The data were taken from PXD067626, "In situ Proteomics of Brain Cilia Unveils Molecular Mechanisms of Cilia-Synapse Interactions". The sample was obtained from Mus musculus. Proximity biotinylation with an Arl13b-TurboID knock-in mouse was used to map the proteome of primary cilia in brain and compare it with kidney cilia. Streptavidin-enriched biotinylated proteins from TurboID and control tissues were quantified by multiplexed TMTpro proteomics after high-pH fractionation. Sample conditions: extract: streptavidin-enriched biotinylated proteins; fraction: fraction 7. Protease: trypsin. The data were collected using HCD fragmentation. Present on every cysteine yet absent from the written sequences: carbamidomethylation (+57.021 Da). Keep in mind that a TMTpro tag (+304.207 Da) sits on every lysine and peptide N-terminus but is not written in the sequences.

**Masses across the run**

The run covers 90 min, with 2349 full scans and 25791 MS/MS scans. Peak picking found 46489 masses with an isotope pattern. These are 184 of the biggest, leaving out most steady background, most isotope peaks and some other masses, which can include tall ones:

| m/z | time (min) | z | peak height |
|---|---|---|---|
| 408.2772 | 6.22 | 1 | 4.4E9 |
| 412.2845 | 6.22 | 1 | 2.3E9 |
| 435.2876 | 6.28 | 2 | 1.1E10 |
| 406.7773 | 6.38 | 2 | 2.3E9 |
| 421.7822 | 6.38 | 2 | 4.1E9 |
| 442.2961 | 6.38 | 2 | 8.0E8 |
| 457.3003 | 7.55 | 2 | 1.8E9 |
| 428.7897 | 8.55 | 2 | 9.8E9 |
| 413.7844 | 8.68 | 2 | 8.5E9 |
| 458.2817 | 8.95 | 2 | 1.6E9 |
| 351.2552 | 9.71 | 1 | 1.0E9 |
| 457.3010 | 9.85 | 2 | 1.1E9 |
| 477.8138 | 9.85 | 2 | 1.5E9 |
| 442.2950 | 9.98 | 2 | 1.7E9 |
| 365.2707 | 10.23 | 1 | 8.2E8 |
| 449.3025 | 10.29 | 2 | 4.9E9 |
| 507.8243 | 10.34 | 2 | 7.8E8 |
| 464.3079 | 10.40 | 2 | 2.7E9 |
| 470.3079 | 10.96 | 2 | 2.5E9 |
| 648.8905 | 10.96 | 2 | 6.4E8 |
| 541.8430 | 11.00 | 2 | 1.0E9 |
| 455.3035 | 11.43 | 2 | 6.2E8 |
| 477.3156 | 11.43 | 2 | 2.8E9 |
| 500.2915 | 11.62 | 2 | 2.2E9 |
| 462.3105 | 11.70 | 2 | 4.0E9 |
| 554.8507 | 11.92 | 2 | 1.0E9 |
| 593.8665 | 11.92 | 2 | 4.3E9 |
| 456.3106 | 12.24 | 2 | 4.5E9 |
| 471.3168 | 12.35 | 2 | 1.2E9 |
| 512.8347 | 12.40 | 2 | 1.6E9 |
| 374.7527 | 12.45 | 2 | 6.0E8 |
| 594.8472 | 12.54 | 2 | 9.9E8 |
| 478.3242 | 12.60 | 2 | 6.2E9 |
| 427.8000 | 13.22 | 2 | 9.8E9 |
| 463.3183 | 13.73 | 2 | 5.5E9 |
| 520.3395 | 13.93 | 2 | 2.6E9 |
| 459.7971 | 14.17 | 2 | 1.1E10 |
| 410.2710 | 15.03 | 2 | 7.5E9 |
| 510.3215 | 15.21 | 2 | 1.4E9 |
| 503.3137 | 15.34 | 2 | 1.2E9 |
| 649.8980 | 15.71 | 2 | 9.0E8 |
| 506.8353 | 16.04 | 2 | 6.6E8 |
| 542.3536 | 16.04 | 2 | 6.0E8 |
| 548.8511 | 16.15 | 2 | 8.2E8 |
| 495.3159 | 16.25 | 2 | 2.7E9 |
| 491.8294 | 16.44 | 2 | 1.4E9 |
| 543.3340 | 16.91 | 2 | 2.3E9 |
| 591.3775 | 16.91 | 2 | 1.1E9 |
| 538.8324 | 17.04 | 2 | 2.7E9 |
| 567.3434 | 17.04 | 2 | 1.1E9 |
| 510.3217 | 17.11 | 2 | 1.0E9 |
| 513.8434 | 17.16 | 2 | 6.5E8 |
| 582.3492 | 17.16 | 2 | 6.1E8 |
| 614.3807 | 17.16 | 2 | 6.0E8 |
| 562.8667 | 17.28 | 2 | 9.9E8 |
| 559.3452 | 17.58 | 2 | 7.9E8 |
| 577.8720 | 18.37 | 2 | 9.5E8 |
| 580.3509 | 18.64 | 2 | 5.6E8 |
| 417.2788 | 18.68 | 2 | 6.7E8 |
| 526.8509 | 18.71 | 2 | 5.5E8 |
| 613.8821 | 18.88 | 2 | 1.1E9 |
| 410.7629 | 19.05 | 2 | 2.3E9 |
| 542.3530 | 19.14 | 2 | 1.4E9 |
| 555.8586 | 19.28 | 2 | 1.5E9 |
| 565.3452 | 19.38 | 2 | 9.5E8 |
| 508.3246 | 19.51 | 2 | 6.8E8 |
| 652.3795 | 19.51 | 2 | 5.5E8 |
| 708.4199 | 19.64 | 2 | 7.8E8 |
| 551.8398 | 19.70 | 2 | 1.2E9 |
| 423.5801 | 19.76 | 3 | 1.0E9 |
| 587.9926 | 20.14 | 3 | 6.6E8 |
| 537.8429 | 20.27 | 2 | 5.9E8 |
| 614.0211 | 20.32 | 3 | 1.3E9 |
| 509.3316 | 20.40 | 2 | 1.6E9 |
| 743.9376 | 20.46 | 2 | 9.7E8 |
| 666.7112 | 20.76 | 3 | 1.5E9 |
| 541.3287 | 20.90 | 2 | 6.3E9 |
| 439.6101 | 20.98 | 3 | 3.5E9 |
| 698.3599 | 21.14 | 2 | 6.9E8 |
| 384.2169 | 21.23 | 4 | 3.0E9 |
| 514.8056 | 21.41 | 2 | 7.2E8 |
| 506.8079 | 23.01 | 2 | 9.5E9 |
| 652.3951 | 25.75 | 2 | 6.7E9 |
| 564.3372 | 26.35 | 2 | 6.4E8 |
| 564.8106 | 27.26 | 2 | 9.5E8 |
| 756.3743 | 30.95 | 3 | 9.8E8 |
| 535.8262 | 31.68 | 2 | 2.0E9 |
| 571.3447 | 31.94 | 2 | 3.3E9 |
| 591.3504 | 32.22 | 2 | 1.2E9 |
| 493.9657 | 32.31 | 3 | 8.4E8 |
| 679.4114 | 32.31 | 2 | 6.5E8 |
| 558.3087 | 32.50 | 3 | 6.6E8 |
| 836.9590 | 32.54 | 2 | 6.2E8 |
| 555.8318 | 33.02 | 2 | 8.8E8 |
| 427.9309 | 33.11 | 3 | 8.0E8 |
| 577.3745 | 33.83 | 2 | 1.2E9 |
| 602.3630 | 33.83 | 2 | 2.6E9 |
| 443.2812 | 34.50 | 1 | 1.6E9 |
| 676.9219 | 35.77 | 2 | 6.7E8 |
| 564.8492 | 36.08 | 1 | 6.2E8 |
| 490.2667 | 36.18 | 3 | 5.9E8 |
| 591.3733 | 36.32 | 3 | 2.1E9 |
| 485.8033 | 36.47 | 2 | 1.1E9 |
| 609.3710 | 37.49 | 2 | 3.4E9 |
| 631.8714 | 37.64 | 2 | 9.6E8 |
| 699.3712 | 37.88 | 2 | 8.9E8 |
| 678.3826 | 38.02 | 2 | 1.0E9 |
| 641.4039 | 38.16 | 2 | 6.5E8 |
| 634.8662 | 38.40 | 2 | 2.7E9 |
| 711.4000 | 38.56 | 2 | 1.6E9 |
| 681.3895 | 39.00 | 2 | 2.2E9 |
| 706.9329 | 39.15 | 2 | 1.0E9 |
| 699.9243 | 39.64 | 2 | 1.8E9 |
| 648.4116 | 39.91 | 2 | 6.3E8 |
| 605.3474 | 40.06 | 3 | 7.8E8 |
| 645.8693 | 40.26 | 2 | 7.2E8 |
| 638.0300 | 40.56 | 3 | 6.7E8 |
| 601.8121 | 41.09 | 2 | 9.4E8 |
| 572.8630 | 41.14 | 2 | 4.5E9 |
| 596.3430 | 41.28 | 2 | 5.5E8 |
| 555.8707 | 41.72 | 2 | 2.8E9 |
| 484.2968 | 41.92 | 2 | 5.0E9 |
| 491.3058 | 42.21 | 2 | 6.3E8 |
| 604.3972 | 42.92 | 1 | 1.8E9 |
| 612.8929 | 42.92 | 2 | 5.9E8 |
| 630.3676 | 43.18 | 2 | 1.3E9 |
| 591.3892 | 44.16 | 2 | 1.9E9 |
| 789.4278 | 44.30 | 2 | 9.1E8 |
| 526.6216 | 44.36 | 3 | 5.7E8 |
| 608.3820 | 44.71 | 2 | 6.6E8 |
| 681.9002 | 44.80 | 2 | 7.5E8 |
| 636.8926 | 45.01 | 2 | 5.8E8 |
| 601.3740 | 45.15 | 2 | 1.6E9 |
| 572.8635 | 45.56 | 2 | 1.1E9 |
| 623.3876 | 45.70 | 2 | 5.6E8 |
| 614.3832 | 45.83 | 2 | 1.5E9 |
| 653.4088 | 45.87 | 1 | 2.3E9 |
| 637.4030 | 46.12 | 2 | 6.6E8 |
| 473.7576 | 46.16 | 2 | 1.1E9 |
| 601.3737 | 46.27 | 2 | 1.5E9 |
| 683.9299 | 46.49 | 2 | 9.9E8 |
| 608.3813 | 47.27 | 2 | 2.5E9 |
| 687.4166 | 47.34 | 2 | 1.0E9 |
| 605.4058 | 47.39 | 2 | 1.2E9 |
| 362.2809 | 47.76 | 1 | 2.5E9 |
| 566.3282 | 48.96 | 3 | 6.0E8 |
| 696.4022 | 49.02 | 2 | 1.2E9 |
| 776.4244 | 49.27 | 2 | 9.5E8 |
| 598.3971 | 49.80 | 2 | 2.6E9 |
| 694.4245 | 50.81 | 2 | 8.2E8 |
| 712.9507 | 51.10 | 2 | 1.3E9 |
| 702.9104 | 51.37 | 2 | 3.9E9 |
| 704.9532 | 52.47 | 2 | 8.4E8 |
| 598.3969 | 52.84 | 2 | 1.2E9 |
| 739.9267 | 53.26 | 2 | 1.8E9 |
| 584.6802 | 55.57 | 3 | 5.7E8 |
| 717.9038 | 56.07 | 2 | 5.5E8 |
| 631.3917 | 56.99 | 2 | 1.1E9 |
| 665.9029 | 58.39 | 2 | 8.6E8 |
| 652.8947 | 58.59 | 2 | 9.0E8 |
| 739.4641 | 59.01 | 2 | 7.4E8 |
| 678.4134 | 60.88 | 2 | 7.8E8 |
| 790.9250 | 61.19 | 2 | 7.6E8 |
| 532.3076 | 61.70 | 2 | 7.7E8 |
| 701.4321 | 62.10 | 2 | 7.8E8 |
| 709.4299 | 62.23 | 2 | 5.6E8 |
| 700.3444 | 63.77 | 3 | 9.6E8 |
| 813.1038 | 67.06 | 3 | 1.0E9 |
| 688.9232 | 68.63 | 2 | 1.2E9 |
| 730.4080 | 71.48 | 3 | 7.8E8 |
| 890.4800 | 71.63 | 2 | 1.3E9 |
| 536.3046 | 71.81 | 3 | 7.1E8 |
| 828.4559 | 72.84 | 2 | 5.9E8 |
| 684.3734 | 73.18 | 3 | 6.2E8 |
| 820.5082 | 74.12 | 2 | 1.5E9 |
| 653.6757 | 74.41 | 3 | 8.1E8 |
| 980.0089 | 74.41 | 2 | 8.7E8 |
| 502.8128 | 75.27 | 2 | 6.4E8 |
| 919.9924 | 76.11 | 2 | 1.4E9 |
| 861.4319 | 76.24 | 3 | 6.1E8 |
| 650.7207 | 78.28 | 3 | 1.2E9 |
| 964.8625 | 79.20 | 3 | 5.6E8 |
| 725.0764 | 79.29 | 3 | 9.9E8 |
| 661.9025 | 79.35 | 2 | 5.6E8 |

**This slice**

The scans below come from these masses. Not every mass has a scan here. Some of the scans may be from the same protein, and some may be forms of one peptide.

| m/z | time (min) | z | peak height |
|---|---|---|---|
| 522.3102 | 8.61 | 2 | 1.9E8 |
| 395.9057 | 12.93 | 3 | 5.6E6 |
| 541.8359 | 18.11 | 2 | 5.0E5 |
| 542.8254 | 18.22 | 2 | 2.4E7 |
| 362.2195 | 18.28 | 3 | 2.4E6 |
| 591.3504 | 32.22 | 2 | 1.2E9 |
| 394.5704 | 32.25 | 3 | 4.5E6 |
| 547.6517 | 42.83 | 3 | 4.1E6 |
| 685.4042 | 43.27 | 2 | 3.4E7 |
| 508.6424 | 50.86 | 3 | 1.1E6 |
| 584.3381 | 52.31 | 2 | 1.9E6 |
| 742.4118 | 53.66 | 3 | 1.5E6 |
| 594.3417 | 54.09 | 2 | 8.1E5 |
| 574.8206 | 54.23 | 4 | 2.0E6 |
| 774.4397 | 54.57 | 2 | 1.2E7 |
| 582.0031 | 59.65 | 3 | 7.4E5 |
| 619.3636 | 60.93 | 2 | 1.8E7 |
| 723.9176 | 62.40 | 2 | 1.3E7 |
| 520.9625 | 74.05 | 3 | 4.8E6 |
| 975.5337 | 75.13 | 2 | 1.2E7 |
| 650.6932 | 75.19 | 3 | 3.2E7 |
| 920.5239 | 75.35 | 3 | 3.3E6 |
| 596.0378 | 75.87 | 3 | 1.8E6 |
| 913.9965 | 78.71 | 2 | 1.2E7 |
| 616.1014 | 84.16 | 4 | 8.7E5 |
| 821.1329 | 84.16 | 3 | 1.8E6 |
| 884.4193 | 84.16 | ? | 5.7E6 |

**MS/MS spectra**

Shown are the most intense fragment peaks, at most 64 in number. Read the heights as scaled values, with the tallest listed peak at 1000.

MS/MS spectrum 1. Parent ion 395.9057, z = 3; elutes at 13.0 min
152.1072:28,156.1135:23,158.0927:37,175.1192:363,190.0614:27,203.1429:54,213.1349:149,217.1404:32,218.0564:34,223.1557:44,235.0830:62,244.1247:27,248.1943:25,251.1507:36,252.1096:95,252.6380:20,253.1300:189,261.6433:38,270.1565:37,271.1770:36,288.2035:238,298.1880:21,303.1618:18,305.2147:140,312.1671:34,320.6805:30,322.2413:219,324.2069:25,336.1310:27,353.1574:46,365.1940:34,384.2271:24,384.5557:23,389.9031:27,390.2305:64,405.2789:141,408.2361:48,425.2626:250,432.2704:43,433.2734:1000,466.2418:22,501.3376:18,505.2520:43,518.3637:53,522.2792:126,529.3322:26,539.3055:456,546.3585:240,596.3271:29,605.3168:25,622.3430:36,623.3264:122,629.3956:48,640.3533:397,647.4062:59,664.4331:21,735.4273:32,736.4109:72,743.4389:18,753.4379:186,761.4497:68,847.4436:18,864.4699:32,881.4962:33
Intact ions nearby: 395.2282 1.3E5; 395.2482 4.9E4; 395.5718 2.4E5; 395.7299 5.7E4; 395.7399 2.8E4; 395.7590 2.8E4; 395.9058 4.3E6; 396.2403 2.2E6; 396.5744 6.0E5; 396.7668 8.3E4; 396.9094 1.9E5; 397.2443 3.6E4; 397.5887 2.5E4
Candidate: QLTNHIR [confident]
From: Dynamin-1 (Dnm1, P39053) (or a close relative)
Marked peaks: 158.0927 y1-NH3; 175.1192 y1; 213.1349 y3 2+; 223.1557 HI-CO internal; 251.1507 HI internal; 252.1096 NH internal; 261.6433 y4-NH3 2+; 270.1565 y4 2+; 271.1770 y2-NH3; 288.2035 y2; 305.2147 whole tag; 312.1671 y5-NH3 2+; 320.6805 y5 2+; 353.1574 TNH internal; 365.1940 NHI internal; 389.9031 prec-H2O 3+; 390.2305 prec-NH3 3+; 405.2789 a1; 408.2361 y3-NH3; 425.2626 y3; 433.2734 b1; 466.2418 LTNH internal; 518.3637 a2; 522.2792 y4-NH3; 529.3322 b2-NH3; 539.3055 y4; 546.3585 b2; 622.3430 y5-H2O; 623.3264 y5-NH3; 629.3956 b3-H2O; 640.3533 y5; 647.4062 b3; 735.4273 y6-H2O; 736.4109 y6-NH3; 743.4389 b4-H2O; 753.4379 y6; 761.4497 b4

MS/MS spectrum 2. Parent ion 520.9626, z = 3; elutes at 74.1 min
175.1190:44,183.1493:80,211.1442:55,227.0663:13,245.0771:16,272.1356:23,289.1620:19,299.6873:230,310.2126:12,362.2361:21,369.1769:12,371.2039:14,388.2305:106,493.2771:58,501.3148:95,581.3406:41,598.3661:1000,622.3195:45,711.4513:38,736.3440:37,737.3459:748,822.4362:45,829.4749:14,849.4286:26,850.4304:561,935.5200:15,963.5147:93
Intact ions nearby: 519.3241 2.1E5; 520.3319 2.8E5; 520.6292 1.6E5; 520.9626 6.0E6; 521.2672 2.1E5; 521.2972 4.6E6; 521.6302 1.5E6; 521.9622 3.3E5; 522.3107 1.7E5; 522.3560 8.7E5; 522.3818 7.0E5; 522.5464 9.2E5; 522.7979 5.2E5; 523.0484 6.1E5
Candidate: GMEDLIPLVNR [confident]
From: Dynamin-1 (Dnm1, P39053)
Marked peaks: 175.1190 y1; 183.1493 IP-CO internal; 211.1442 IP internal; 227.0663 ED-H2O internal; 245.0771 ED internal; 272.1356 y2-NH3; 289.1620 y2; 299.6873 y5 2+; 310.2126 PLV internal; 362.2361 b1; 371.2039 y3-NH3; 388.2305 y3; 493.2771 b2; 501.3148 y4; 581.3406 y5-NH3; 598.3661 y5; 622.3195 b3; 711.4513 y6; 737.3459 b4; 822.4362 a5; 850.4304 b5; 935.5200 a6; 963.5147 b6

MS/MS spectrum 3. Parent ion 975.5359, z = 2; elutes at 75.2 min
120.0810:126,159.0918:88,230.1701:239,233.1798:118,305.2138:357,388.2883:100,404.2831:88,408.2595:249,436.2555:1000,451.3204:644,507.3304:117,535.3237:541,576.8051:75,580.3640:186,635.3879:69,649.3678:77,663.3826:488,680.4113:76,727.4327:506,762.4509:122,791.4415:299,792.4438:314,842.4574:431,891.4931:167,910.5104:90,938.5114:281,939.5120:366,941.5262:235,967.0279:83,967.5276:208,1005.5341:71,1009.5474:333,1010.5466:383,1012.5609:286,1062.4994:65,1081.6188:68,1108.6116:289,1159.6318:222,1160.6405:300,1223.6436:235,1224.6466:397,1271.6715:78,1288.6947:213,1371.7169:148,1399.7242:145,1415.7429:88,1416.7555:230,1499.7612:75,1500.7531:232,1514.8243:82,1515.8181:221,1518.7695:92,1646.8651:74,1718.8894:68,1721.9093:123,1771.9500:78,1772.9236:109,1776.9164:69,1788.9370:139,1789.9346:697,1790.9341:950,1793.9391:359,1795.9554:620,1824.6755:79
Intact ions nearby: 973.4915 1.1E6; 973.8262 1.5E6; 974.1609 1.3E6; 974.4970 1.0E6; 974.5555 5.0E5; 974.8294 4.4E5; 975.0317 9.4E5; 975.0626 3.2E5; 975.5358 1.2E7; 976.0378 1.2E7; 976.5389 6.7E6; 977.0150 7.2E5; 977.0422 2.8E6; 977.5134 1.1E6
Candidate: MVQQFAVDFEK [confident]
From: Dynamin-1 (Dnm1, P39053) (or a close relative)
Marked peaks: 120.0810 imm F; 305.2138 whole tag; 408.2595 a1; 436.2555 b1; 451.3204 y1; 507.3304 a2; 535.3237 b2; 580.3640 y2; 635.3879 a3; 663.3826 b3; 727.4327 y3; 791.4415 b4; 842.4574 y4; 910.5104 a5; 938.5114 b5; 941.5262 y5; 967.0279 prec-NH3 2+; 1009.5474 b6; 1010.5466 b6 M+1; 1012.5609 y6; 1108.6116 b7; 1159.6318 y7; 1160.6405 y7 M+1; 1223.6436 b8; 1415.7429 y9; 1499.7612 b10; 1514.8243 y10

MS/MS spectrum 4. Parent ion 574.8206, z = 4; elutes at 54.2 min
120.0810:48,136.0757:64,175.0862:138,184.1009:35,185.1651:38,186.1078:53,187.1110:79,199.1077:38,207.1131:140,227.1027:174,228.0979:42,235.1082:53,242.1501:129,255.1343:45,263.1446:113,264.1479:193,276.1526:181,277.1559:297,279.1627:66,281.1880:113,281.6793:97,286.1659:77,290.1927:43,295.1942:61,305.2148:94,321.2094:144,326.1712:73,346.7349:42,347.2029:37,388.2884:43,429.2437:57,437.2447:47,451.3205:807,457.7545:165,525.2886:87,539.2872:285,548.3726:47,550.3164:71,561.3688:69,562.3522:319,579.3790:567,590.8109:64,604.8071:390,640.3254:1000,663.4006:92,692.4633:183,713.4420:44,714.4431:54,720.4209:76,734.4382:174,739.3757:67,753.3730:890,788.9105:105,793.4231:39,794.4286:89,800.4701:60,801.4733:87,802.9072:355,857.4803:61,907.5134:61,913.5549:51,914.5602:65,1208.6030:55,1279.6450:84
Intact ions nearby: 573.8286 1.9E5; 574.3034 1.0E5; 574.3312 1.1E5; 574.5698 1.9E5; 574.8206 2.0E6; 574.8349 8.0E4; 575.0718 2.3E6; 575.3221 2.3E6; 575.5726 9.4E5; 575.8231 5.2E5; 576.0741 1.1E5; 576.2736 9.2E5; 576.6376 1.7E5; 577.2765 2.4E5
Candidate: ASVGTHGYMAPEVLQK [confident]
From: Beta-adrenergic receptor kinase 1 (Grk2, Q99MK8) (or a close relative)
Marked peaks: 136.0757 imm Y; 199.1077 PE-CO internal; 227.1027 PE internal; 242.1501 LQ internal; 281.6793 y2-NH3 2+; 290.1927 y2 2+; 305.2148 whole tag; 326.1712 PEV internal; 346.7349 y3 2+; 429.2437 b6 2+; 451.3205 y1; 457.7545 b7 2+; 539.2872 b8 2+; 561.3688 y2-H2O; 562.3522 b3; 579.3790 y2; 604.8071 b9 2+; 640.3254 b10 2+; 692.4633 y3; 720.4209 b5; 753.3730 b12 2+; 802.9072 b13 2+; 857.4803 b6; 1208.6030 b9; 1279.6450 b10

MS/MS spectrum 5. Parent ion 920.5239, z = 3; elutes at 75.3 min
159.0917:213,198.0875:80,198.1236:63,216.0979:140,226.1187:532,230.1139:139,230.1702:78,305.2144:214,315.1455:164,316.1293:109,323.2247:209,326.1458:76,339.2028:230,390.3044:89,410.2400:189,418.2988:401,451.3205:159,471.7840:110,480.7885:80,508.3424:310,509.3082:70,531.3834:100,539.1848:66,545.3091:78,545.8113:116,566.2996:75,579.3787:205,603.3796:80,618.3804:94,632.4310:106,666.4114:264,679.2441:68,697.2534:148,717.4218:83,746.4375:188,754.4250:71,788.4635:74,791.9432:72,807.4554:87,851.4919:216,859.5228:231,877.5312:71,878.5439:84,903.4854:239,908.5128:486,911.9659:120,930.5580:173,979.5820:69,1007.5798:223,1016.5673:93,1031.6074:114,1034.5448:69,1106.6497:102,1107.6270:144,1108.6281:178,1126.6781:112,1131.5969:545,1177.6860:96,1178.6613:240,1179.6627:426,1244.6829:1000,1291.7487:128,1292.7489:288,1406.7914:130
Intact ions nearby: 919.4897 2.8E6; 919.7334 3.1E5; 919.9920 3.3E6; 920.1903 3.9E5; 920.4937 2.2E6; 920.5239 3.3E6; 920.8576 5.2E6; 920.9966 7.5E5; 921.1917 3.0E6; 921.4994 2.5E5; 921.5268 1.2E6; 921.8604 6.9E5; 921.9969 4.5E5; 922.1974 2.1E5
Candidate: IGQNADLDLPQIAVVGGQSAGK [confident]
From: Dynamin-1 (Dnm1, P39053)
Marked peaks: 198.0875 QS-H2O internal; 198.1236 PQ-CO internal; 216.0979 QS internal; 226.1187 PQ internal; 305.2144 whole tag; 339.2028 LPQ internal; 390.3044 a1; 410.2400 PQIA internal; 418.2988 b1; 451.3205 y1; 508.3424 y2; 509.3082 PQIAV internal; 579.3787 y3; 603.3796 b3; 666.4114 y4; 717.4218 b4; 788.4635 b5; 851.4919 y6; 903.4854 b6; 908.5128 y7; 1007.5798 y8; 1016.5673 b7; 1106.6497 y9; 1131.5969 b8; 1177.6860 y10; 1244.6829 b9

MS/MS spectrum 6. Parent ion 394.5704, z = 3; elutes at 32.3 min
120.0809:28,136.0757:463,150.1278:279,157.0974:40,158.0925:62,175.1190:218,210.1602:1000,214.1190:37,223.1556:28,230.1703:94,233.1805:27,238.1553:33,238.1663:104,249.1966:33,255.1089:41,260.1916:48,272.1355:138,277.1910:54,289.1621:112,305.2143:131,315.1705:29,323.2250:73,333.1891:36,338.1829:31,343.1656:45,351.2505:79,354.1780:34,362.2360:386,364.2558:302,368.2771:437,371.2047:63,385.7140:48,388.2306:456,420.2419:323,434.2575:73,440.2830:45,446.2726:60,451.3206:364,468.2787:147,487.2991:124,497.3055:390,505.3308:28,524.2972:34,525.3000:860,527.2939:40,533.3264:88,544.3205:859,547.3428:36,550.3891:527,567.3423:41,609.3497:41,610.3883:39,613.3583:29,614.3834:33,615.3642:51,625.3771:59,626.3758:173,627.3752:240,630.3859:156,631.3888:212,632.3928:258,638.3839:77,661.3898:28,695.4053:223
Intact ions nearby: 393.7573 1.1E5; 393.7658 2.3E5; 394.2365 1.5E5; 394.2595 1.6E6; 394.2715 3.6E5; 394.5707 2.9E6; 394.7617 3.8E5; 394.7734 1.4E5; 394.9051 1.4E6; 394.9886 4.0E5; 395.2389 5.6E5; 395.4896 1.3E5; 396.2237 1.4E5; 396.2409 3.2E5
Candidate: GYIGVVNR [confident]
From: Dynamin-1 (Dnm1, P39053) (or a close relative)
Marked peaks: 136.0757 imm Y; 157.0974 GV internal; 158.0925 y1-NH3; 175.1190 y1; 214.1190 VN internal; 272.1355 y2-NH3; 289.1621 y2; 305.2143 whole tag; 362.2360 b1; 371.2047 y3-NH3; 388.2306 y3; 487.2991 y4; 497.3055 a2; 525.3000 b2; 527.2939 y5-NH3; 544.3205 y5; 610.3883 a3; 638.3839 b3; 695.4053 b4

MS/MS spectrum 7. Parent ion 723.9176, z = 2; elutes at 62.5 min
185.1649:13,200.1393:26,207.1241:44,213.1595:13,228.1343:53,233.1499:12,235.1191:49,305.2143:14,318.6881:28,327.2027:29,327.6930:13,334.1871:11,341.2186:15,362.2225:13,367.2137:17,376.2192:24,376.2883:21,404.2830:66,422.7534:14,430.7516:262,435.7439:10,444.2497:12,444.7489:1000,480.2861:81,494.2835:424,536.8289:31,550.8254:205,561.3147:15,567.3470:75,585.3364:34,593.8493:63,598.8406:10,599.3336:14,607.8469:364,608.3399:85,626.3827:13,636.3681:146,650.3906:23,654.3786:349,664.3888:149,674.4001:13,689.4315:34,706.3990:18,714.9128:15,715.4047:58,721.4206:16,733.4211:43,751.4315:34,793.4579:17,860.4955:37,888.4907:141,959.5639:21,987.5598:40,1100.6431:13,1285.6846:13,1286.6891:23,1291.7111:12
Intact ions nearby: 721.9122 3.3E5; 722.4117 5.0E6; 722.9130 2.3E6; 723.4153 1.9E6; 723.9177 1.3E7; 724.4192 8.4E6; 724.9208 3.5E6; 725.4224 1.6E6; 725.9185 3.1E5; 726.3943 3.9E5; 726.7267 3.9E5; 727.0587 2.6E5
Candidate: VYSPHVLNLT [confident]
From: Dynamin-1 (Dnm1, P39053) (or a close relative)
Marked peaks: 185.1649 VL-CO internal; 200.1393 LN-CO internal; 207.1241 PH-CO internal; 213.1595 VL internal; 228.1343 LN internal; 233.1499 y2; 235.1191 PH internal; 305.2143 whole tag; 327.2027 VLN internal; 334.1871 PHV internal; 341.2186 LNL internal; 376.2883 a1; 404.2830 b1; 435.7439 b5-H2O 2+; 444.7489 b5 2+; 494.2835 b6 2+; 550.8254 b7 2+; 561.3147 PHVLN internal; 567.3470 b2; 598.8406 b8-H2O 2+; 599.3336 b8-NH3 2+; 607.8469 b8 2+; 626.3827 a3; 636.3681 b3-H2O; 654.3786 b3; 664.3888 b9 2+; 674.4001 PHVLNL internal; 714.9128 prec-H2O 2+; 715.4047 prec-NH3 2+; 733.4211 b4-H2O; 751.4315 b4; 793.4579 y7; 860.4955 a5; 888.4907 b5; 959.5639 a6; 987.5598 b6; 1100.6431 b7

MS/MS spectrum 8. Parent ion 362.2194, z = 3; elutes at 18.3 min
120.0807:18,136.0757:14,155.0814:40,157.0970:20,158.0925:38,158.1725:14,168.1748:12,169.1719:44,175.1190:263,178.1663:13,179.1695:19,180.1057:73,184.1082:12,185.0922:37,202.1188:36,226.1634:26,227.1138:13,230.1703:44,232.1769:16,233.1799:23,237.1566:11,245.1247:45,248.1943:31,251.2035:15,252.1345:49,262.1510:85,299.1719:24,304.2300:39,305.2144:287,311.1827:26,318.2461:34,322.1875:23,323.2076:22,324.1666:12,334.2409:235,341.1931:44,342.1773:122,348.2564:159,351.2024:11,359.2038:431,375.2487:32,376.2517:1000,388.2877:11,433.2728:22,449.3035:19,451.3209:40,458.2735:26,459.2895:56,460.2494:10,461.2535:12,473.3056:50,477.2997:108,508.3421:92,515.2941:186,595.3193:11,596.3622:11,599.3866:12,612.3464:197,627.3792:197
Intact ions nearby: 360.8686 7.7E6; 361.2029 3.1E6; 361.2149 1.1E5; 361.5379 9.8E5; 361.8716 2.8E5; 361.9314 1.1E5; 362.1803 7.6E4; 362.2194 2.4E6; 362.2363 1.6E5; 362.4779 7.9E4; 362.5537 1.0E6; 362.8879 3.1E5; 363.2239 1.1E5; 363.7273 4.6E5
Candidate: APPGVPSR [confident]
From: a variant or close relative of Dynamin-1 (Dnm1, P39053)
Marked peaks: 155.0814 PG internal; 157.0970 GV internal; 158.0925 y1-NH3; 175.1190 y1; 180.1057 y3 2+; 185.0922 PS internal; 245.1247 y2-NH3; 252.1345 PPG internal; 262.1510 y2; 305.2144 whole tag; 341.1931 y3-H2O; 342.1773 y3-NH3; 348.2564 a1; 351.2024 PPGV internal; 359.2038 y3; 376.2517 b1; 458.2735 y4; 473.3056 b2; 515.2941 y5; 595.3193 y6-NH3; 599.3866 a4; 612.3464 y6; 627.3792 b4

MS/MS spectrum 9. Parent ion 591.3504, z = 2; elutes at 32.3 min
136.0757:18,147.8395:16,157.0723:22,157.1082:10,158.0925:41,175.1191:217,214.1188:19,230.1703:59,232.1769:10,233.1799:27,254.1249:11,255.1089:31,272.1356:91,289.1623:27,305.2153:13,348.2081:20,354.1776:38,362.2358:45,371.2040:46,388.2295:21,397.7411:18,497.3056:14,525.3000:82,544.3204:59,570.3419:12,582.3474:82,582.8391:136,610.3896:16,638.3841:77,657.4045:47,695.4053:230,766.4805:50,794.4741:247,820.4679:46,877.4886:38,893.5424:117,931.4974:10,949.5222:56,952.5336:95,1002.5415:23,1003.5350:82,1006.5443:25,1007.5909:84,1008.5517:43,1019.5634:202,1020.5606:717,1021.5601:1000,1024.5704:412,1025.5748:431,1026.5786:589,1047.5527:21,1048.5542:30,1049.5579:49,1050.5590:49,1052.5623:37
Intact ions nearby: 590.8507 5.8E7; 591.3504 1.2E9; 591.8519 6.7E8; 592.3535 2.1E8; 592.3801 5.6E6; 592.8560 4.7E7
The same neutral mass as scan 6, at another charge and at about the same time. Recurring here: that scan's b1, b2, b3, b4, y1, y2, y3 and y5.
Candidate: GYIGVVNR [confident]
From: Dynamin-1 (Dnm1, P39053) (or a close relative)
Marked peaks: 136.0757 imm Y; 157.1082 y1-H2O; 158.0925 y1-NH3; 175.1191 y1; 272.1356 y2-NH3; 289.1623 y2; 305.2153 whole tag; 362.2358 b1; 371.2040 y3-NH3; 388.2295 y3; 497.3056 a2; 525.3000 b2; 544.3204 y5; 582.3474 prec-H2O 2+; 582.8391 prec-NH3 2+; 610.3896 a3; 638.3841 b3; 657.4045 y6; 695.4053 b4; 766.4805 a5; 794.4741 b5; 820.4679 y7; 893.5424 b6; 1007.5909 b7

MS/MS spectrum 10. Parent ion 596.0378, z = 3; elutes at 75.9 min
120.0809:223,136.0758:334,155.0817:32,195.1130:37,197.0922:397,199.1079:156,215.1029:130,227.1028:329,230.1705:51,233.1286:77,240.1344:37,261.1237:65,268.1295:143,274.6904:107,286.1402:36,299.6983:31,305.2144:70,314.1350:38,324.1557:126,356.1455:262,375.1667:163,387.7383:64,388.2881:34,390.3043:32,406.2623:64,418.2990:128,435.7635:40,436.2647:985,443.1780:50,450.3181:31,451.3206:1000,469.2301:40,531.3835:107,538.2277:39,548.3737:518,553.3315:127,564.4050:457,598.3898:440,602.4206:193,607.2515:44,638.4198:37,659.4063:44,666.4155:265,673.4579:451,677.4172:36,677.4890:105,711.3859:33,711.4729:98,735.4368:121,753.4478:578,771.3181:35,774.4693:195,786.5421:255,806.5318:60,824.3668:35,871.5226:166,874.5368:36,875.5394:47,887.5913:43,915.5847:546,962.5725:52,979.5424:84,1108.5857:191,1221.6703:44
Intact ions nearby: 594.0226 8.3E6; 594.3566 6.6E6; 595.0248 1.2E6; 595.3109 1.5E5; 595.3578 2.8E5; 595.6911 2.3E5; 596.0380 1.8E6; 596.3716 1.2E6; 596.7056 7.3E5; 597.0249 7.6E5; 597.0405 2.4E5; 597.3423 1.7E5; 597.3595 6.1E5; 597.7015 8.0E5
Candidate: ILAALEPPEPK [confident]
From: Cell division control protein 42 homolog (Cdc42, P60766)
Marked peaks: 195.1130 PP internal; 199.1079 EP-CO internal; 227.1028 EP internal; 274.6904 y2 2+; 305.2144 whole tag; 324.1557 EPP internal; 387.7383 y4 2+; 390.3043 a1; 418.2990 b1; 436.2647 y5 2+; 451.3206 y1; 531.3835 b2; 548.3737 y2; 602.4206 b3; 659.4063 y3-H2O; 673.4579 b4; 677.4172 y3; 774.4693 y4; 786.5421 b5; 871.5226 y5; 887.5913 a6; 915.5847 b6

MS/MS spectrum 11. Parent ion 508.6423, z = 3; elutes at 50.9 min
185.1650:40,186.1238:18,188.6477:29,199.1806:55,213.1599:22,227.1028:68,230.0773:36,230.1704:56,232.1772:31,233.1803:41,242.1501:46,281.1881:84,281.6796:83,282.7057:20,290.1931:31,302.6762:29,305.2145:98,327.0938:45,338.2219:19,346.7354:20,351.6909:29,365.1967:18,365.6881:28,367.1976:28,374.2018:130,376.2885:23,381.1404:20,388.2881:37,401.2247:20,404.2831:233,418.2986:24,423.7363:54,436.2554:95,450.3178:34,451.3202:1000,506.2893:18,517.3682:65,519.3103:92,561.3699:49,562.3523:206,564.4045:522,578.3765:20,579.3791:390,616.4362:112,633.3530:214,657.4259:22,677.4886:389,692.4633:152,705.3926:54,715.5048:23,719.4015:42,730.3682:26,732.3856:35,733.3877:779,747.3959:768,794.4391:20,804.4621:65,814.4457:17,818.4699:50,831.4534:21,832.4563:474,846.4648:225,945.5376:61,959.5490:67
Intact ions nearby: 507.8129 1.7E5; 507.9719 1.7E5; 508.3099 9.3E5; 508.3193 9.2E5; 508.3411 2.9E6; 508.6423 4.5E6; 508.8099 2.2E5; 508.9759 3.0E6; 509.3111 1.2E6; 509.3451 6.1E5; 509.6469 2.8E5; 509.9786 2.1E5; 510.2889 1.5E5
Against scan 4, this peptide measures about 772.35 Da lighter. Shared peaks include scan 4's y1, y2, y2 2+, y3 and y3 2+. Moved by the same mass: that scan's b9 to 436.2554 (b1 here).
Candidate: MAPEVLQK [confident]
From: Beta-adrenergic receptor kinase 1 (Grk2, Q99MK8) (or a close relative)
Marked peaks: 185.1650 VL-CO internal; 213.1599 VL internal; 227.1028 PE internal; 242.1501 LQ internal; 281.6796 y2-NH3 2+; 290.1931 y2 2+; 305.2145 whole tag; 338.2219 y3-NH3 2+; 346.7354 y3 2+; 436.2554 b1; 451.3202 y1; 561.3699 y2-H2O; 562.3523 y2-NH3; 579.3791 y2; 692.4633 y3; 705.3926 a4; 733.3877 b4; 804.4621 a5; 814.4457 b5-H2O; 832.4563 b5; 945.5376 b6

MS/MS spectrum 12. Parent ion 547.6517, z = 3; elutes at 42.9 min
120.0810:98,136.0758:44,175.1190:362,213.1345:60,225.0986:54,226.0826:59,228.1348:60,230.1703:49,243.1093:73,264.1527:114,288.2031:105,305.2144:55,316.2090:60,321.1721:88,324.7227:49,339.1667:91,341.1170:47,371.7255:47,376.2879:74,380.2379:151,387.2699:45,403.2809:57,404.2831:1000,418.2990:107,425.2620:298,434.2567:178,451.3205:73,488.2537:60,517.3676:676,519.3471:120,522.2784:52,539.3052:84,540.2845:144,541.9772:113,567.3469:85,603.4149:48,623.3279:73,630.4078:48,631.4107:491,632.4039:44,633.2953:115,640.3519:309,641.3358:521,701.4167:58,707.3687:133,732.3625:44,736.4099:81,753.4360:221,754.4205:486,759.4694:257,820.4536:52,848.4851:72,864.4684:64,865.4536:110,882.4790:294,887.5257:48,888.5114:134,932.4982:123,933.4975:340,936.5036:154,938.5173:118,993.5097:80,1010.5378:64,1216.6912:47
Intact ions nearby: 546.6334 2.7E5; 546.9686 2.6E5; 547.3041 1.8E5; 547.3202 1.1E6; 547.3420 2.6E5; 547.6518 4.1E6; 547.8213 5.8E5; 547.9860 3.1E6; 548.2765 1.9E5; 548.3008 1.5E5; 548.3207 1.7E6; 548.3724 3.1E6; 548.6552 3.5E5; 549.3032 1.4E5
Against scan 1, the neutral mass is about 455.24 Da heavier. The peaks in common include scan 1's y1, y2, y3 and y3 2+. Shifted by that mass: scan 1's b4 to 1216.6912 (b8 here).
Candidate: VLNQQLTN(+0.98)HIR [possible]; or VLNQQ(+0.98)LTNHIR [unlikely]
The site of the modification is ambiguous.
From: Dynamin-1 (Dnm1, P39053) (or a close relative)
Marked peaks (first sequence): 175.1190 y1; 213.1345 y3 2+; 228.1348 LN internal; 243.1093 NQ internal; 288.2031 y2; 305.2144 whole tag; 321.1721 y5 2+; 376.2879 a1; 404.2831 b1; 425.2620 y3; 517.3676 b2; 522.2784 y4-H2O; 540.2845 y4; 541.9772 prec-NH3 3+; 603.4149 a3; 623.3279 y5-H2O; 631.4107 b3; 641.3358 y5; 736.4099 y6-H2O; 754.4205 y6; 759.4694 b4; 864.4684 y7-H2O; 865.4536 y7-NH3; 882.4790 y7; 887.5257 b5; 993.5097 y8-NH3; 1010.5378 y8; 1216.6912 b8

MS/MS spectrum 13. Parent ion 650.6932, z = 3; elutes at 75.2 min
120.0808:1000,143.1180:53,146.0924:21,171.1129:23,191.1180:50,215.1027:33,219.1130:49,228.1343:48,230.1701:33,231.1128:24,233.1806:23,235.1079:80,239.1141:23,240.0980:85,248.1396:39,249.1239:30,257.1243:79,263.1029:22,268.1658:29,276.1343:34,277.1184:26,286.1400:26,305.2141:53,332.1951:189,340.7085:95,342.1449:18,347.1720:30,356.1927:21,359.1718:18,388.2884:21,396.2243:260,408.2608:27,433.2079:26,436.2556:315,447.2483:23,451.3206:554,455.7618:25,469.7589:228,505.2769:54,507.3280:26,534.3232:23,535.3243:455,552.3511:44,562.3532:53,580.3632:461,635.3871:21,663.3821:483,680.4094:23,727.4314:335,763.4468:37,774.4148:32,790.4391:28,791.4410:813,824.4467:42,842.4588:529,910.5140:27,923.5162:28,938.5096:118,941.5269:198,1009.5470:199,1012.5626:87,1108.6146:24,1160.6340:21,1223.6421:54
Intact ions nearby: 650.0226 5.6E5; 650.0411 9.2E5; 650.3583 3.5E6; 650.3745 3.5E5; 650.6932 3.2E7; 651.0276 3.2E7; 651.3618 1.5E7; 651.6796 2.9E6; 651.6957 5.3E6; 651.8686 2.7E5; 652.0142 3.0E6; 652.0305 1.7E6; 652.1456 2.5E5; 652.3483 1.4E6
Same neutral mass as scan 3, at another charge and at about the same time. The peaks in common include that scan's b7, b8, y1, y2, y3, y4, y5 and y6.
Candidate: MVQQFAVDFEK [confident]
From: Dynamin-1 (Dnm1, P39053) (or a close relative)
Marked peaks: 120.0808 imm F; 143.1180 AV-CO internal; 171.1129 AV internal; 191.1180 FA-CO internal; 215.1027 VD internal; 219.1130 FA internal; 228.1343 VQ internal; 235.1079 DF-CO internal; 248.1396 QF-CO internal; 249.1239 FE-CO internal; 257.1243 QQ internal; 263.1029 DF internal; 276.1343 QF internal; 277.1184 FE internal; 286.1400 AVD internal; 305.2141 whole tag; 347.1720 QFA internal; 356.1927 VQQ internal; 408.2608 a1; 433.2079 FAVD internal; 436.2556 b1; 451.3206 y1; 507.3280 a2; 535.3243 b2; 562.3532 y2-H2O; 580.3632 y2; 635.3871 a3; 663.3821 b3; 727.4314 y3; 763.4468 a4; 774.4148 b4-NH3; 791.4410 b4; 824.4467 y4-H2O; 842.4588 y4; 910.5140 a5; 923.5162 y5-H2O; 938.5096 b5; 941.5269 y5; 1009.5470 b6; 1012.5626 y6; 1108.6146 b7; 1223.6421 b8

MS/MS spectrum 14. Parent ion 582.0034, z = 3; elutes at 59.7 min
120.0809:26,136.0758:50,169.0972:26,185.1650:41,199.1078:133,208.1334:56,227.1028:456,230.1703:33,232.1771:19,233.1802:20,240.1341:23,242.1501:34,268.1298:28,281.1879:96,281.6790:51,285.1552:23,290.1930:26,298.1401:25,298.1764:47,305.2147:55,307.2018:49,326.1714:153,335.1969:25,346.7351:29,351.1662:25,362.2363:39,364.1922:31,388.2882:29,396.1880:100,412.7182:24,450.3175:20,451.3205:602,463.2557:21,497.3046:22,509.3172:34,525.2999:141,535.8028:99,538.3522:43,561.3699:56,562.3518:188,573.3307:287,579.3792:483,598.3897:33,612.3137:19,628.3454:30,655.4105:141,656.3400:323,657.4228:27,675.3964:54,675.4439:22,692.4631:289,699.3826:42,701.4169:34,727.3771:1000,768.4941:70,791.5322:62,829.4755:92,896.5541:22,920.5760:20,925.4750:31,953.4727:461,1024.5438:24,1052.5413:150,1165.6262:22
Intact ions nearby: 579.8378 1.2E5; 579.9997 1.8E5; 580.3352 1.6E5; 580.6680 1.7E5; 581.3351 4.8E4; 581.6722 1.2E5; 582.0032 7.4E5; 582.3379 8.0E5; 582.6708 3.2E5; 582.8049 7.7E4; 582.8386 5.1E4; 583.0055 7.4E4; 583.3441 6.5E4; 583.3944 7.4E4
Against scan 11, this peptide measures about 220.08 Da heavier. Recurring here: scan 11's y1, y2, y2 2+, y3 and y3 2+. Moved by the same mass: that scan's b1 to 656.3400 (b3 here), b4 to 953.4727 (b6 here), b5 to 1052.5413 (b7 here), b6 to 1165.6262 (b8 here).
Candidate: GYMAPEVLQK [confident]
From: Beta-adrenergic receptor kinase 1 (Grk2, Q99MK8) (or a close relative)
Marked peaks: 136.0758 imm Y; 169.0972 AP internal; 199.1078 PE-CO internal; 227.1028 PE internal; 242.1501 LQ internal; 281.6790 y2-NH3 2+; 290.1930 y2 2+; 298.1401 APE internal; 305.2147 whole tag; 326.1714 PEV internal; 346.7351 y3 2+; 362.2363 b1; 451.3205 y1; 497.3046 a2; 509.3172 y6 2+; 525.2999 b2; 561.3699 y2-H2O; 562.3518 y2-NH3; 579.3792 y2; 628.3454 a3; 656.3400 b3; 692.4631 y3; 699.3826 a4; 727.3771 b4; 791.5322 y4; 920.5760 y5; 925.4750 a6; 953.4727 b6; 1024.5438 a7; 1052.5413 b7; 1165.6262 b8

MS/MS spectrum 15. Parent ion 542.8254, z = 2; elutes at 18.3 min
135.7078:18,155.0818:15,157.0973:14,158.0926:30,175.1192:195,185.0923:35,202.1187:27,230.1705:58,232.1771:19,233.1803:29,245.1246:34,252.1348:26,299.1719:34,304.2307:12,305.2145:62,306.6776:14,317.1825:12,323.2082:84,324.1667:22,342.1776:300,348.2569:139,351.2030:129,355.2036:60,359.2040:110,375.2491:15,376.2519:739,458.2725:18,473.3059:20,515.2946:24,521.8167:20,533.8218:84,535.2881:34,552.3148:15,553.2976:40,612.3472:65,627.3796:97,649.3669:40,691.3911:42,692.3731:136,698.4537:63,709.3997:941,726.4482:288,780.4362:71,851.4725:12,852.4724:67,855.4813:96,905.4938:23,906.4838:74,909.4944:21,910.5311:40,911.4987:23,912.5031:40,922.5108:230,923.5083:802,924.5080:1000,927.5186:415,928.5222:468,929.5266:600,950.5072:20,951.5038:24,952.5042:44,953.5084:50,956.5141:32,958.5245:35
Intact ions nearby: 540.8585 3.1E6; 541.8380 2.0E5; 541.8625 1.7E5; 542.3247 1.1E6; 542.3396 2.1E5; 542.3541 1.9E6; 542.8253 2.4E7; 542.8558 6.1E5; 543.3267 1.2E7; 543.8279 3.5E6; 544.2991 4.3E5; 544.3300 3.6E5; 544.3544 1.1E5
Same neutral mass as scan 8, at another charge and at about the same time. Shared peaks include that scan's b1, b2, b4, y1, y3, y4, y5 and y6.
Candidate: APPGVPSR [confident]
From: a variant or close relative of Dynamin-1 (Dnm1, P39053)
Marked peaks: 155.0818 PG internal; 157.0973 GV internal; 158.0926 y1-NH3; 175.1192 y1; 185.0923 PS internal; 245.1246 y2-NH3; 252.1348 PPG internal; 305.2145 whole tag; 306.6776 y6 2+; 342.1776 y3-NH3; 348.2569 a1; 351.2030 PPGV internal; 355.2036 y7 2+; 359.2040 y3; 376.2519 b1; 458.2725 y4; 473.3059 b2; 515.2946 y5; 533.8218 prec-H2O 2+; 535.2881 PPGVPS internal; 612.3472 y6; 627.3796 b4; 691.3911 y7-H2O; 692.3731 y7-NH3; 698.4537 a5; 709.3997 y7; 726.4482 b5; 910.5311 b7

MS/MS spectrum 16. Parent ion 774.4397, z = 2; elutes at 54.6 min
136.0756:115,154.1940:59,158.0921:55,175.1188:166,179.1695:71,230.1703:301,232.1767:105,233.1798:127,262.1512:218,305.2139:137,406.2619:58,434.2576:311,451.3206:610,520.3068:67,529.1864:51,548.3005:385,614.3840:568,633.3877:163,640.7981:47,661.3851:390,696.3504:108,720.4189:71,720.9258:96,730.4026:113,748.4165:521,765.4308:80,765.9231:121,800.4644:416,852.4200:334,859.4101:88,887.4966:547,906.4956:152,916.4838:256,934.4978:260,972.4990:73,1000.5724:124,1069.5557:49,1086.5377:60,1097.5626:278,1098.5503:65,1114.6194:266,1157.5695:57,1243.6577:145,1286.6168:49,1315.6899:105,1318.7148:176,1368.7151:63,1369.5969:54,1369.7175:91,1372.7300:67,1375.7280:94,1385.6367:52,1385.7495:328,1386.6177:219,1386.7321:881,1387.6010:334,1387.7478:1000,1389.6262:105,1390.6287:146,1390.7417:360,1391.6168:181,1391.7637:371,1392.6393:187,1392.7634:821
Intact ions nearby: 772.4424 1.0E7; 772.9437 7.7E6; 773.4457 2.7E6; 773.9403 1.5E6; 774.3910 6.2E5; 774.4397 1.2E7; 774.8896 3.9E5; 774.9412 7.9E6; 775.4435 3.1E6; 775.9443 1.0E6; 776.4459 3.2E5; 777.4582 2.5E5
Candidate: ENLSWYK [confident]
From: Dynamin-1 (Dnm1, P39053)
Marked peaks: 136.0756 imm Y; 305.2139 whole tag; 406.2619 a1; 434.2576 b1; 451.3206 y1; 520.3068 a2; 548.3005 b2; 614.3840 y2; 633.3877 a3; 661.3851 b3; 720.4189 a4; 730.4026 b4-H2O; 748.4165 b4; 765.4308 prec-H2O 2+; 765.9231 prec-NH3 2+; 800.4644 y3; 887.4966 y4; 906.4956 a5; 916.4838 b5-H2O; 934.4978 b5; 1000.5724 y5; 1097.5626 b6; 1114.6194 y6

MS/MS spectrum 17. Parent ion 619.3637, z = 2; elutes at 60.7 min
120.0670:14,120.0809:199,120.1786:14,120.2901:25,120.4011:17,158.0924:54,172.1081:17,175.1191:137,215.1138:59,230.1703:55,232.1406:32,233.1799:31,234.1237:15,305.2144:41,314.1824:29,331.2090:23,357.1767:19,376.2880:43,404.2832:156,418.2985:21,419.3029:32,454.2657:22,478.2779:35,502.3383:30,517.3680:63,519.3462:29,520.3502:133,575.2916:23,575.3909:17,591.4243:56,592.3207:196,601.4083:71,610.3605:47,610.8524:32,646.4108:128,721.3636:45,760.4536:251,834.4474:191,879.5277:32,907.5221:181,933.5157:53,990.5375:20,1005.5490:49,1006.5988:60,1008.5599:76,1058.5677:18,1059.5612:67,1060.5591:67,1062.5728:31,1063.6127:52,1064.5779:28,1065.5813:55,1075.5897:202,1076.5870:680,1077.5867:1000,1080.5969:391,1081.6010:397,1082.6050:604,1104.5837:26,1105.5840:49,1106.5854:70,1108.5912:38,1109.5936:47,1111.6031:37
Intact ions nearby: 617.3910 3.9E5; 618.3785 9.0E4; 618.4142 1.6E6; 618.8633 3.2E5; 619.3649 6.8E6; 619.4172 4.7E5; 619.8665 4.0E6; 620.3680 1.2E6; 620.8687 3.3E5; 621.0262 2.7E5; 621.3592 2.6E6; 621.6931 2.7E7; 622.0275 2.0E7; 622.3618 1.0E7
Candidate: VLENFVGR [confident]
From: Dynamin-1 (Dnm1, P39053) (or a close relative)
Marked peaks: 120.0809 imm F; 158.0924 y1-NH3; 175.1191 y1; 215.1138 y2-NH3; 232.1406 y2; 305.2144 whole tag; 314.1824 y3-NH3; 331.2090 y3; 357.1767 LEN internal; 376.2880 a1; 404.2832 b1; 478.2779 y4; 517.3680 b2; 575.2916 y5-NH3; 592.3207 y5; 610.3605 prec-H2O 2+; 610.8524 prec-NH3 2+; 646.4108 b3; 721.3636 y6; 760.4536 b4; 834.4474 y7; 879.5277 a5; 907.5221 b5; 1006.5988 b6; 1063.6127 b7

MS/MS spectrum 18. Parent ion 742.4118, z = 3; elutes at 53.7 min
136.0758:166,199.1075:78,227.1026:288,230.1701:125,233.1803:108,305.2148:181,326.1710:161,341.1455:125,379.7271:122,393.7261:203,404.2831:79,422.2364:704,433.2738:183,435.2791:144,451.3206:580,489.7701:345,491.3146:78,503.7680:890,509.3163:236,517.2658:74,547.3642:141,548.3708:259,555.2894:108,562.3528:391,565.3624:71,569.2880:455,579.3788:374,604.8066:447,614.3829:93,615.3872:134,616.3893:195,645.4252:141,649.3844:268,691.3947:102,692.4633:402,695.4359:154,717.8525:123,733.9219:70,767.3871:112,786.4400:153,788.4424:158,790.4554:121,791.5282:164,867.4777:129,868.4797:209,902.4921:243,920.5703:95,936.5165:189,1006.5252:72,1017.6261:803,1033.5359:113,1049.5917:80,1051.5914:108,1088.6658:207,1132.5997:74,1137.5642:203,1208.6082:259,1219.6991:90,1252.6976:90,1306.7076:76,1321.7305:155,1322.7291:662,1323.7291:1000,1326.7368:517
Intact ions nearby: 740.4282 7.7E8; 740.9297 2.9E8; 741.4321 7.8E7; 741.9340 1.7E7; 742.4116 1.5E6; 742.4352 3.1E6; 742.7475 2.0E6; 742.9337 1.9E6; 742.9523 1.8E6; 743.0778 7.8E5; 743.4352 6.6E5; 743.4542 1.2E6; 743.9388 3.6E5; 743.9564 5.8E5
Against scan 4, this peptide measures about 71.04 Da lighter. Recurring here: scan 4's y1, y2 and y3. Moved by the same mass, divided by the ion's charge: that scan's b3 to 491.3146 (b2 here), b5 to 649.3844 (b4 here), b6 to 786.4400 (b5 here), b6 2+ to 393.7261 (b5 2+ here), b7 2+ to 422.2364 (b6 2+ here).
Candidate: SVGTHGYMAPEVLQK [confident]
From: Beta-adrenergic receptor kinase 1 (Grk2, Q99MK8) (or a close relative)
Marked peaks: 136.0758 imm Y; 199.1075 PE-CO internal; 227.1026 PE internal; 305.2148 whole tag; 326.1710 PEV internal; 393.7261 b5 2+; 422.2364 b6 2+; 451.3206 y1; 491.3146 b2; 503.7680 b7 2+; 509.3163 y6 2+; 562.3528 y2-NH3; 569.2880 b8 2+; 579.3788 y2; 604.8066 b9 2+; 649.3844 b4; 692.4633 y3; 717.8525 b11 2+; 767.3871 b12 2+; 786.4400 b5; 791.5282 y4; 920.5703 y5; 1006.5252 b7; 1017.6261 y6; 1088.6658 y7; 1137.5642 b8; 1208.6082 b9; 1219.6991 y8

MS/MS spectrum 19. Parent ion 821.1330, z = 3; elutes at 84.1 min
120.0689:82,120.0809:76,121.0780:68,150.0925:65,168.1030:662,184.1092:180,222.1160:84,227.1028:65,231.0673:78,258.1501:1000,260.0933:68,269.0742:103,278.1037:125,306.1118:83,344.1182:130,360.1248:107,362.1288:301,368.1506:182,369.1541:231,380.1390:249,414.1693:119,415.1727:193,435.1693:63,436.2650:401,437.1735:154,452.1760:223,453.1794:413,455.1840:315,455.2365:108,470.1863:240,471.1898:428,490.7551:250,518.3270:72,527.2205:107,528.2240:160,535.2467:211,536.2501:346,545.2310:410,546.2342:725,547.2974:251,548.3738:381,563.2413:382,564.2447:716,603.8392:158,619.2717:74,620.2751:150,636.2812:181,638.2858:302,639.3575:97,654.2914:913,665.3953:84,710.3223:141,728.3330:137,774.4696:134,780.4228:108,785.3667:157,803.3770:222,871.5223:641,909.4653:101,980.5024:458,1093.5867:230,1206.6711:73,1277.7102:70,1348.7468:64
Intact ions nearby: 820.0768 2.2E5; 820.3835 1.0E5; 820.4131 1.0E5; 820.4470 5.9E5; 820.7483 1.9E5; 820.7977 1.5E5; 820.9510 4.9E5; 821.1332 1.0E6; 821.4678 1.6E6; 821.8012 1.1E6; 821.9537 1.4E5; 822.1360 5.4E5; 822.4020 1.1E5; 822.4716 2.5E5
Compared with scan 10, the neutral mass is about 675.29 Da heavier. The peaks in common include scan 10's y2, y4, y5 and y5 2+. Shifted by that mass: scan 10's b1 to 1093.5867 (b7 here), b2 to 1206.6711 (b8 here), b3 to 1277.7102 (b9 here), b4 to 1348.7468 (b10 here).
Candidate: NVFDEAILAALEPPEPK [confident]
From: Cell division control protein 42 homolog (Cdc42, P60766)
Marked peaks: 120.0809 imm F; 436.2650 y5 2+; 518.3270 b2; 548.3738 y2; 665.3953 b3; 774.4696 y4; 780.4228 b4; 871.5223 y5; 909.4653 b5; 980.5024 b6; 1093.5867 b7; 1206.6711 b8; 1277.7102 b9; 1348.7468 b10

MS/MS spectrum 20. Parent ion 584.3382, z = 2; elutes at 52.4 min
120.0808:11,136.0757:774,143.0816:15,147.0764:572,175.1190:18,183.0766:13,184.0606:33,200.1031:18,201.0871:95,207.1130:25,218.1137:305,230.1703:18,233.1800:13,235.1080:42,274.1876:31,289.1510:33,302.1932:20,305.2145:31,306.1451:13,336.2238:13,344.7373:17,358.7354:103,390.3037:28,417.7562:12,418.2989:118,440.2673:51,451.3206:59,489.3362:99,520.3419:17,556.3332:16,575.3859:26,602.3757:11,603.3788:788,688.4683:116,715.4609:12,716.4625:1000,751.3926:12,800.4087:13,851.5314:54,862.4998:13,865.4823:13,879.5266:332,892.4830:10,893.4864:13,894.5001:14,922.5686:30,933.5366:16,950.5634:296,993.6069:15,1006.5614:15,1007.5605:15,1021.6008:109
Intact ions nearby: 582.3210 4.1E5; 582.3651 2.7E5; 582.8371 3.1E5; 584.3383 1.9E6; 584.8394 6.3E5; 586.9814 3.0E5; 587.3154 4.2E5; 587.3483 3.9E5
Candidate: LANIYAAQ [confident]
From: Tetratricopeptide repeat protein 19, mitochondrial (Ttc19, Q8CC21)
Marked peaks: 136.0757 imm Y; 143.0816 AA internal; 147.0764 y1; 200.1031 y2-H2O; 201.0871 y2-NH3; 207.1130 YA-CO internal; 218.1137 y2; 235.1080 YA internal; 289.1510 y3; 305.2145 whole tag; 306.1451 YAA internal; 390.3037 a1; 418.2989 b1; 489.3362 b2; 575.3859 a3; 603.3788 b3; 688.4683 a4; 716.4625 b4; 851.5314 a5; 862.4998 b5-NH3; 879.5266 b5; 922.5686 a6; 933.5366 b6-NH3; 950.5634 b6; 993.6069 a7; 1021.6008 b7

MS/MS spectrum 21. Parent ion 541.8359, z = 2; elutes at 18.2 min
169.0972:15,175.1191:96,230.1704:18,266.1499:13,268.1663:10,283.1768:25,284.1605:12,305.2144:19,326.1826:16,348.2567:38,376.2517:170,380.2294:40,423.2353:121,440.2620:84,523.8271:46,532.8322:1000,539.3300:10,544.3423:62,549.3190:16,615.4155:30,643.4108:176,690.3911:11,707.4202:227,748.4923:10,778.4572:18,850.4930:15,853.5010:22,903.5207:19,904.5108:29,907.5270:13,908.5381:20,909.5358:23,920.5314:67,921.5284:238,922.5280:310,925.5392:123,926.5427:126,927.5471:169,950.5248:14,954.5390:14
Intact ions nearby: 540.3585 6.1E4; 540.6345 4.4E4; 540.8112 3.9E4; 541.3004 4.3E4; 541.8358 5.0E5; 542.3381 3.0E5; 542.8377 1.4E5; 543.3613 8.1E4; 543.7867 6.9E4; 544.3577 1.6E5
Candidate: APAVPPAR [probable]
From: Dynamin-1 (Dnm1, P39053)
Marked peaks: 169.0972 PA internal; 175.1191 y1; 266.1499 PPA internal; 268.1663 PAV internal; 305.2144 whole tag; 326.1826 y3-NH3; 348.2567 a1; 376.2517 b1; 423.2353 y4-NH3; 440.2620 y4; 532.8322 prec-H2O 2+; 539.3300 y5; 544.3423 b3; 615.4155 a4; 643.4108 b4; 690.3911 y7-NH3; 707.4202 y7

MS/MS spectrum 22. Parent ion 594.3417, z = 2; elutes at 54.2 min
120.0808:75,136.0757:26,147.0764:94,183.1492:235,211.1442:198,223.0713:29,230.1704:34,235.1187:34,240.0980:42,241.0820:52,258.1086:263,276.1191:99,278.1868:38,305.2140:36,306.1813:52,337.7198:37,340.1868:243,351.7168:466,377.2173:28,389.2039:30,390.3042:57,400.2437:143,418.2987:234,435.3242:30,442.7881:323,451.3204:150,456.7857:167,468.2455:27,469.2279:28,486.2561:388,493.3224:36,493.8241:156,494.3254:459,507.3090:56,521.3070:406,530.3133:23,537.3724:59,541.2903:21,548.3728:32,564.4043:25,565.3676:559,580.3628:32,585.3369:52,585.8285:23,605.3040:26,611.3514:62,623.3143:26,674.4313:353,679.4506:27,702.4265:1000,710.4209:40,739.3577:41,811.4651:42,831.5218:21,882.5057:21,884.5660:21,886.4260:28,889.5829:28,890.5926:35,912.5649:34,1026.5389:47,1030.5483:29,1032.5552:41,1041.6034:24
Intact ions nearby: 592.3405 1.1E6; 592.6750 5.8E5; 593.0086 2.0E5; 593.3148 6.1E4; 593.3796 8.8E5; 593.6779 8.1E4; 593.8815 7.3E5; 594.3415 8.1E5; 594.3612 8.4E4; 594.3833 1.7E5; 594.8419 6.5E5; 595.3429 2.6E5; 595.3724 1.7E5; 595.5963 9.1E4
Candidate: LFHPLEQ [confident]
From: Oxysterol-binding protein-related protein 8 (Osbpl8, B9EJ86)
Marked peaks: 120.0808 imm F; 147.0764 y1; 183.1492 PL-CO internal; 211.1442 PL internal; 235.1187 HP internal; 258.1086 y2-H2O; 276.1191 y2; 305.2140 whole tag; 340.1868 PLE internal; 389.2039 y3; 390.3042 a1; 400.2437 b4 2+; 418.2987 b1; 456.7857 b5 2+; 468.2455 y4-H2O; 469.2279 y4-NH3; 486.2561 y4; 521.3070 b6 2+; 537.3724 a2; 565.3676 b2; 585.3369 prec-H2O 2+; 585.8285 prec-NH3 2+; 605.3040 y5-H2O; 623.3143 y5; 674.4313 a3; 702.4265 b3; 884.5660 a5; 912.5649 b5; 1041.6034 b6

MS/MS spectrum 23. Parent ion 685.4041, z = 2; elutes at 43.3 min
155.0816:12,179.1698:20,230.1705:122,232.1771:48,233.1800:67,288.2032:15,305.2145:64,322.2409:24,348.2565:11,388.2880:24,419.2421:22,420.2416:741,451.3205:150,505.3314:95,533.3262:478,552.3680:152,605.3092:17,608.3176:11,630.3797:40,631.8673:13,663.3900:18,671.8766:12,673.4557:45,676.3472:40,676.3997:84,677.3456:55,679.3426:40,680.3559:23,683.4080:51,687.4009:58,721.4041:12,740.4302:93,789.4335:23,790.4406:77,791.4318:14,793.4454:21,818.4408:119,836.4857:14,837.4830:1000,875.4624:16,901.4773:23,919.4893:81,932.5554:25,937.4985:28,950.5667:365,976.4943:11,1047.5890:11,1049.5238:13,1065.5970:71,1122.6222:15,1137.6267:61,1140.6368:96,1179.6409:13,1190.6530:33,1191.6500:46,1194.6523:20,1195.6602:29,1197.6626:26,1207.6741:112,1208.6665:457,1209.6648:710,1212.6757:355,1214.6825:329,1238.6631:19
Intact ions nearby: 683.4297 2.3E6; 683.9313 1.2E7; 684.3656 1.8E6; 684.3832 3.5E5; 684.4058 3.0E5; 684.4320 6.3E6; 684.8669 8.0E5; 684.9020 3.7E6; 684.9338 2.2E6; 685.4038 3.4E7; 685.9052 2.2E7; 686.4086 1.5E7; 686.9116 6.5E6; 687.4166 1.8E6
Candidate: DLPGMTK [confident]
From: Dynamin-1 (Dnm1, P39053) (or a close relative)
Marked peaks: 155.0816 PG internal; 305.2145 whole tag; 419.2421 y5 2+; 420.2416 b1; 451.3205 y1; 505.3314 a2; 533.3262 b2; 552.3680 y2; 630.3797 b3; 676.3997 prec-H2O 2+; 683.4080 y3; 687.4009 b4; 740.4302 y4; 790.4406 a5; 818.4408 b5; 837.4830 y5; 901.4773 b6-H2O; 919.4893 b6; 932.5554 y6-H2O; 950.5667 y6

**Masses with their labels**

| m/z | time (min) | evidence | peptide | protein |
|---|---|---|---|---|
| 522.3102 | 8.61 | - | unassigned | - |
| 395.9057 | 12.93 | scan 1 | QLTNHIR | Dnm1 (or a close relative) |
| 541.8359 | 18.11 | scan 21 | APAVPPAR | Dnm1 |
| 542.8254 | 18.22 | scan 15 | APPGVPSR | a variant or close relative of Dnm1 |
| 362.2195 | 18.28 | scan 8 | APPGVPSR | a variant or close relative of Dnm1 |
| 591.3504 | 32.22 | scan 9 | GYIGVVNR | Dnm1 (or a close relative) |
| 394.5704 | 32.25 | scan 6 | GYIGVVNR | Dnm1 (or a close relative) |
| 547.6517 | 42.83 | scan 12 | VLNQQLTN(+0.98)HIR (site uncertain) | Dnm1 (or a close relative) |
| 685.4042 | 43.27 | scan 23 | DLPGMTK | Dnm1 (or a close relative) |
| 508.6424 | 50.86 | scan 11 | MAPEVLQK | Grk2 (or a close relative) |
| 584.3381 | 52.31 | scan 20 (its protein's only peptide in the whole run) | LANIYAAQ | Ttc19 (rests on one peptide) |
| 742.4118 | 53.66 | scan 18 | SVGTHGYMAPEVLQK | Grk2 (or a close relative) |
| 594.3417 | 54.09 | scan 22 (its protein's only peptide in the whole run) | LFHPLEQ | Osbpl8 (rests on one peptide) |
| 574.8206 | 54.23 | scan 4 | ASVGTHGYMAPEVLQK | Grk2 (or a close relative) |
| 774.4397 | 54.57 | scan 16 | ENLSWYK | Dnm1 |
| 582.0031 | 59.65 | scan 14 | GYMAPEVLQK | Grk2 (or a close relative) |
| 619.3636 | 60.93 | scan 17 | VLENFVGR | Dnm1 (or a close relative) |
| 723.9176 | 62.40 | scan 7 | VYSPHVLNLT | Dnm1 (or a close relative) |
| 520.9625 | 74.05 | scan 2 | GMEDLIPLVNR | Dnm1 |
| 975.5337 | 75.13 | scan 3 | MVQQFAVDFEK | Dnm1 (or a close relative) |
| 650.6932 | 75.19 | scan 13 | MVQQFAVDFEK | Dnm1 (or a close relative) |
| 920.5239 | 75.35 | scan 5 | IGQNADLDLPQIAVVGGQSAGK | Dnm1 |
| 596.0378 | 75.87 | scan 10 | ILAALEPPEPK | Cdc42 |
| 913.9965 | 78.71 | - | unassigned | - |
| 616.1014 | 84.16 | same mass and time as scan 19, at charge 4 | NVFDEAILAALEPPEPK | Cdc42 |
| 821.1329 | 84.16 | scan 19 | NVFDEAILAALEPPEPK | Cdc42 |
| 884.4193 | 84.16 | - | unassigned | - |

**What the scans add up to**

- Scans 1, 2, 3, 5, 6, 7, 8, 9, 12, 13, 15, 16, 17, 21 and 23: 12 peptides of Dynamin-1 (Dnm1, P39053) or of its close relatives.
- Scans 4, 11, 14 and 18: 4 peptides of Beta-adrenergic receptor kinase 1 (Grk2, Q99MK8). These scans cover residues 349-364 of its 689 residues. Each could also come from a close relative.
- Scans 10 and 19: 2 peptides of Cell division control protein 42 homolog (Cdc42, P60766). These scans cover residues 167-183 of its 191 residues.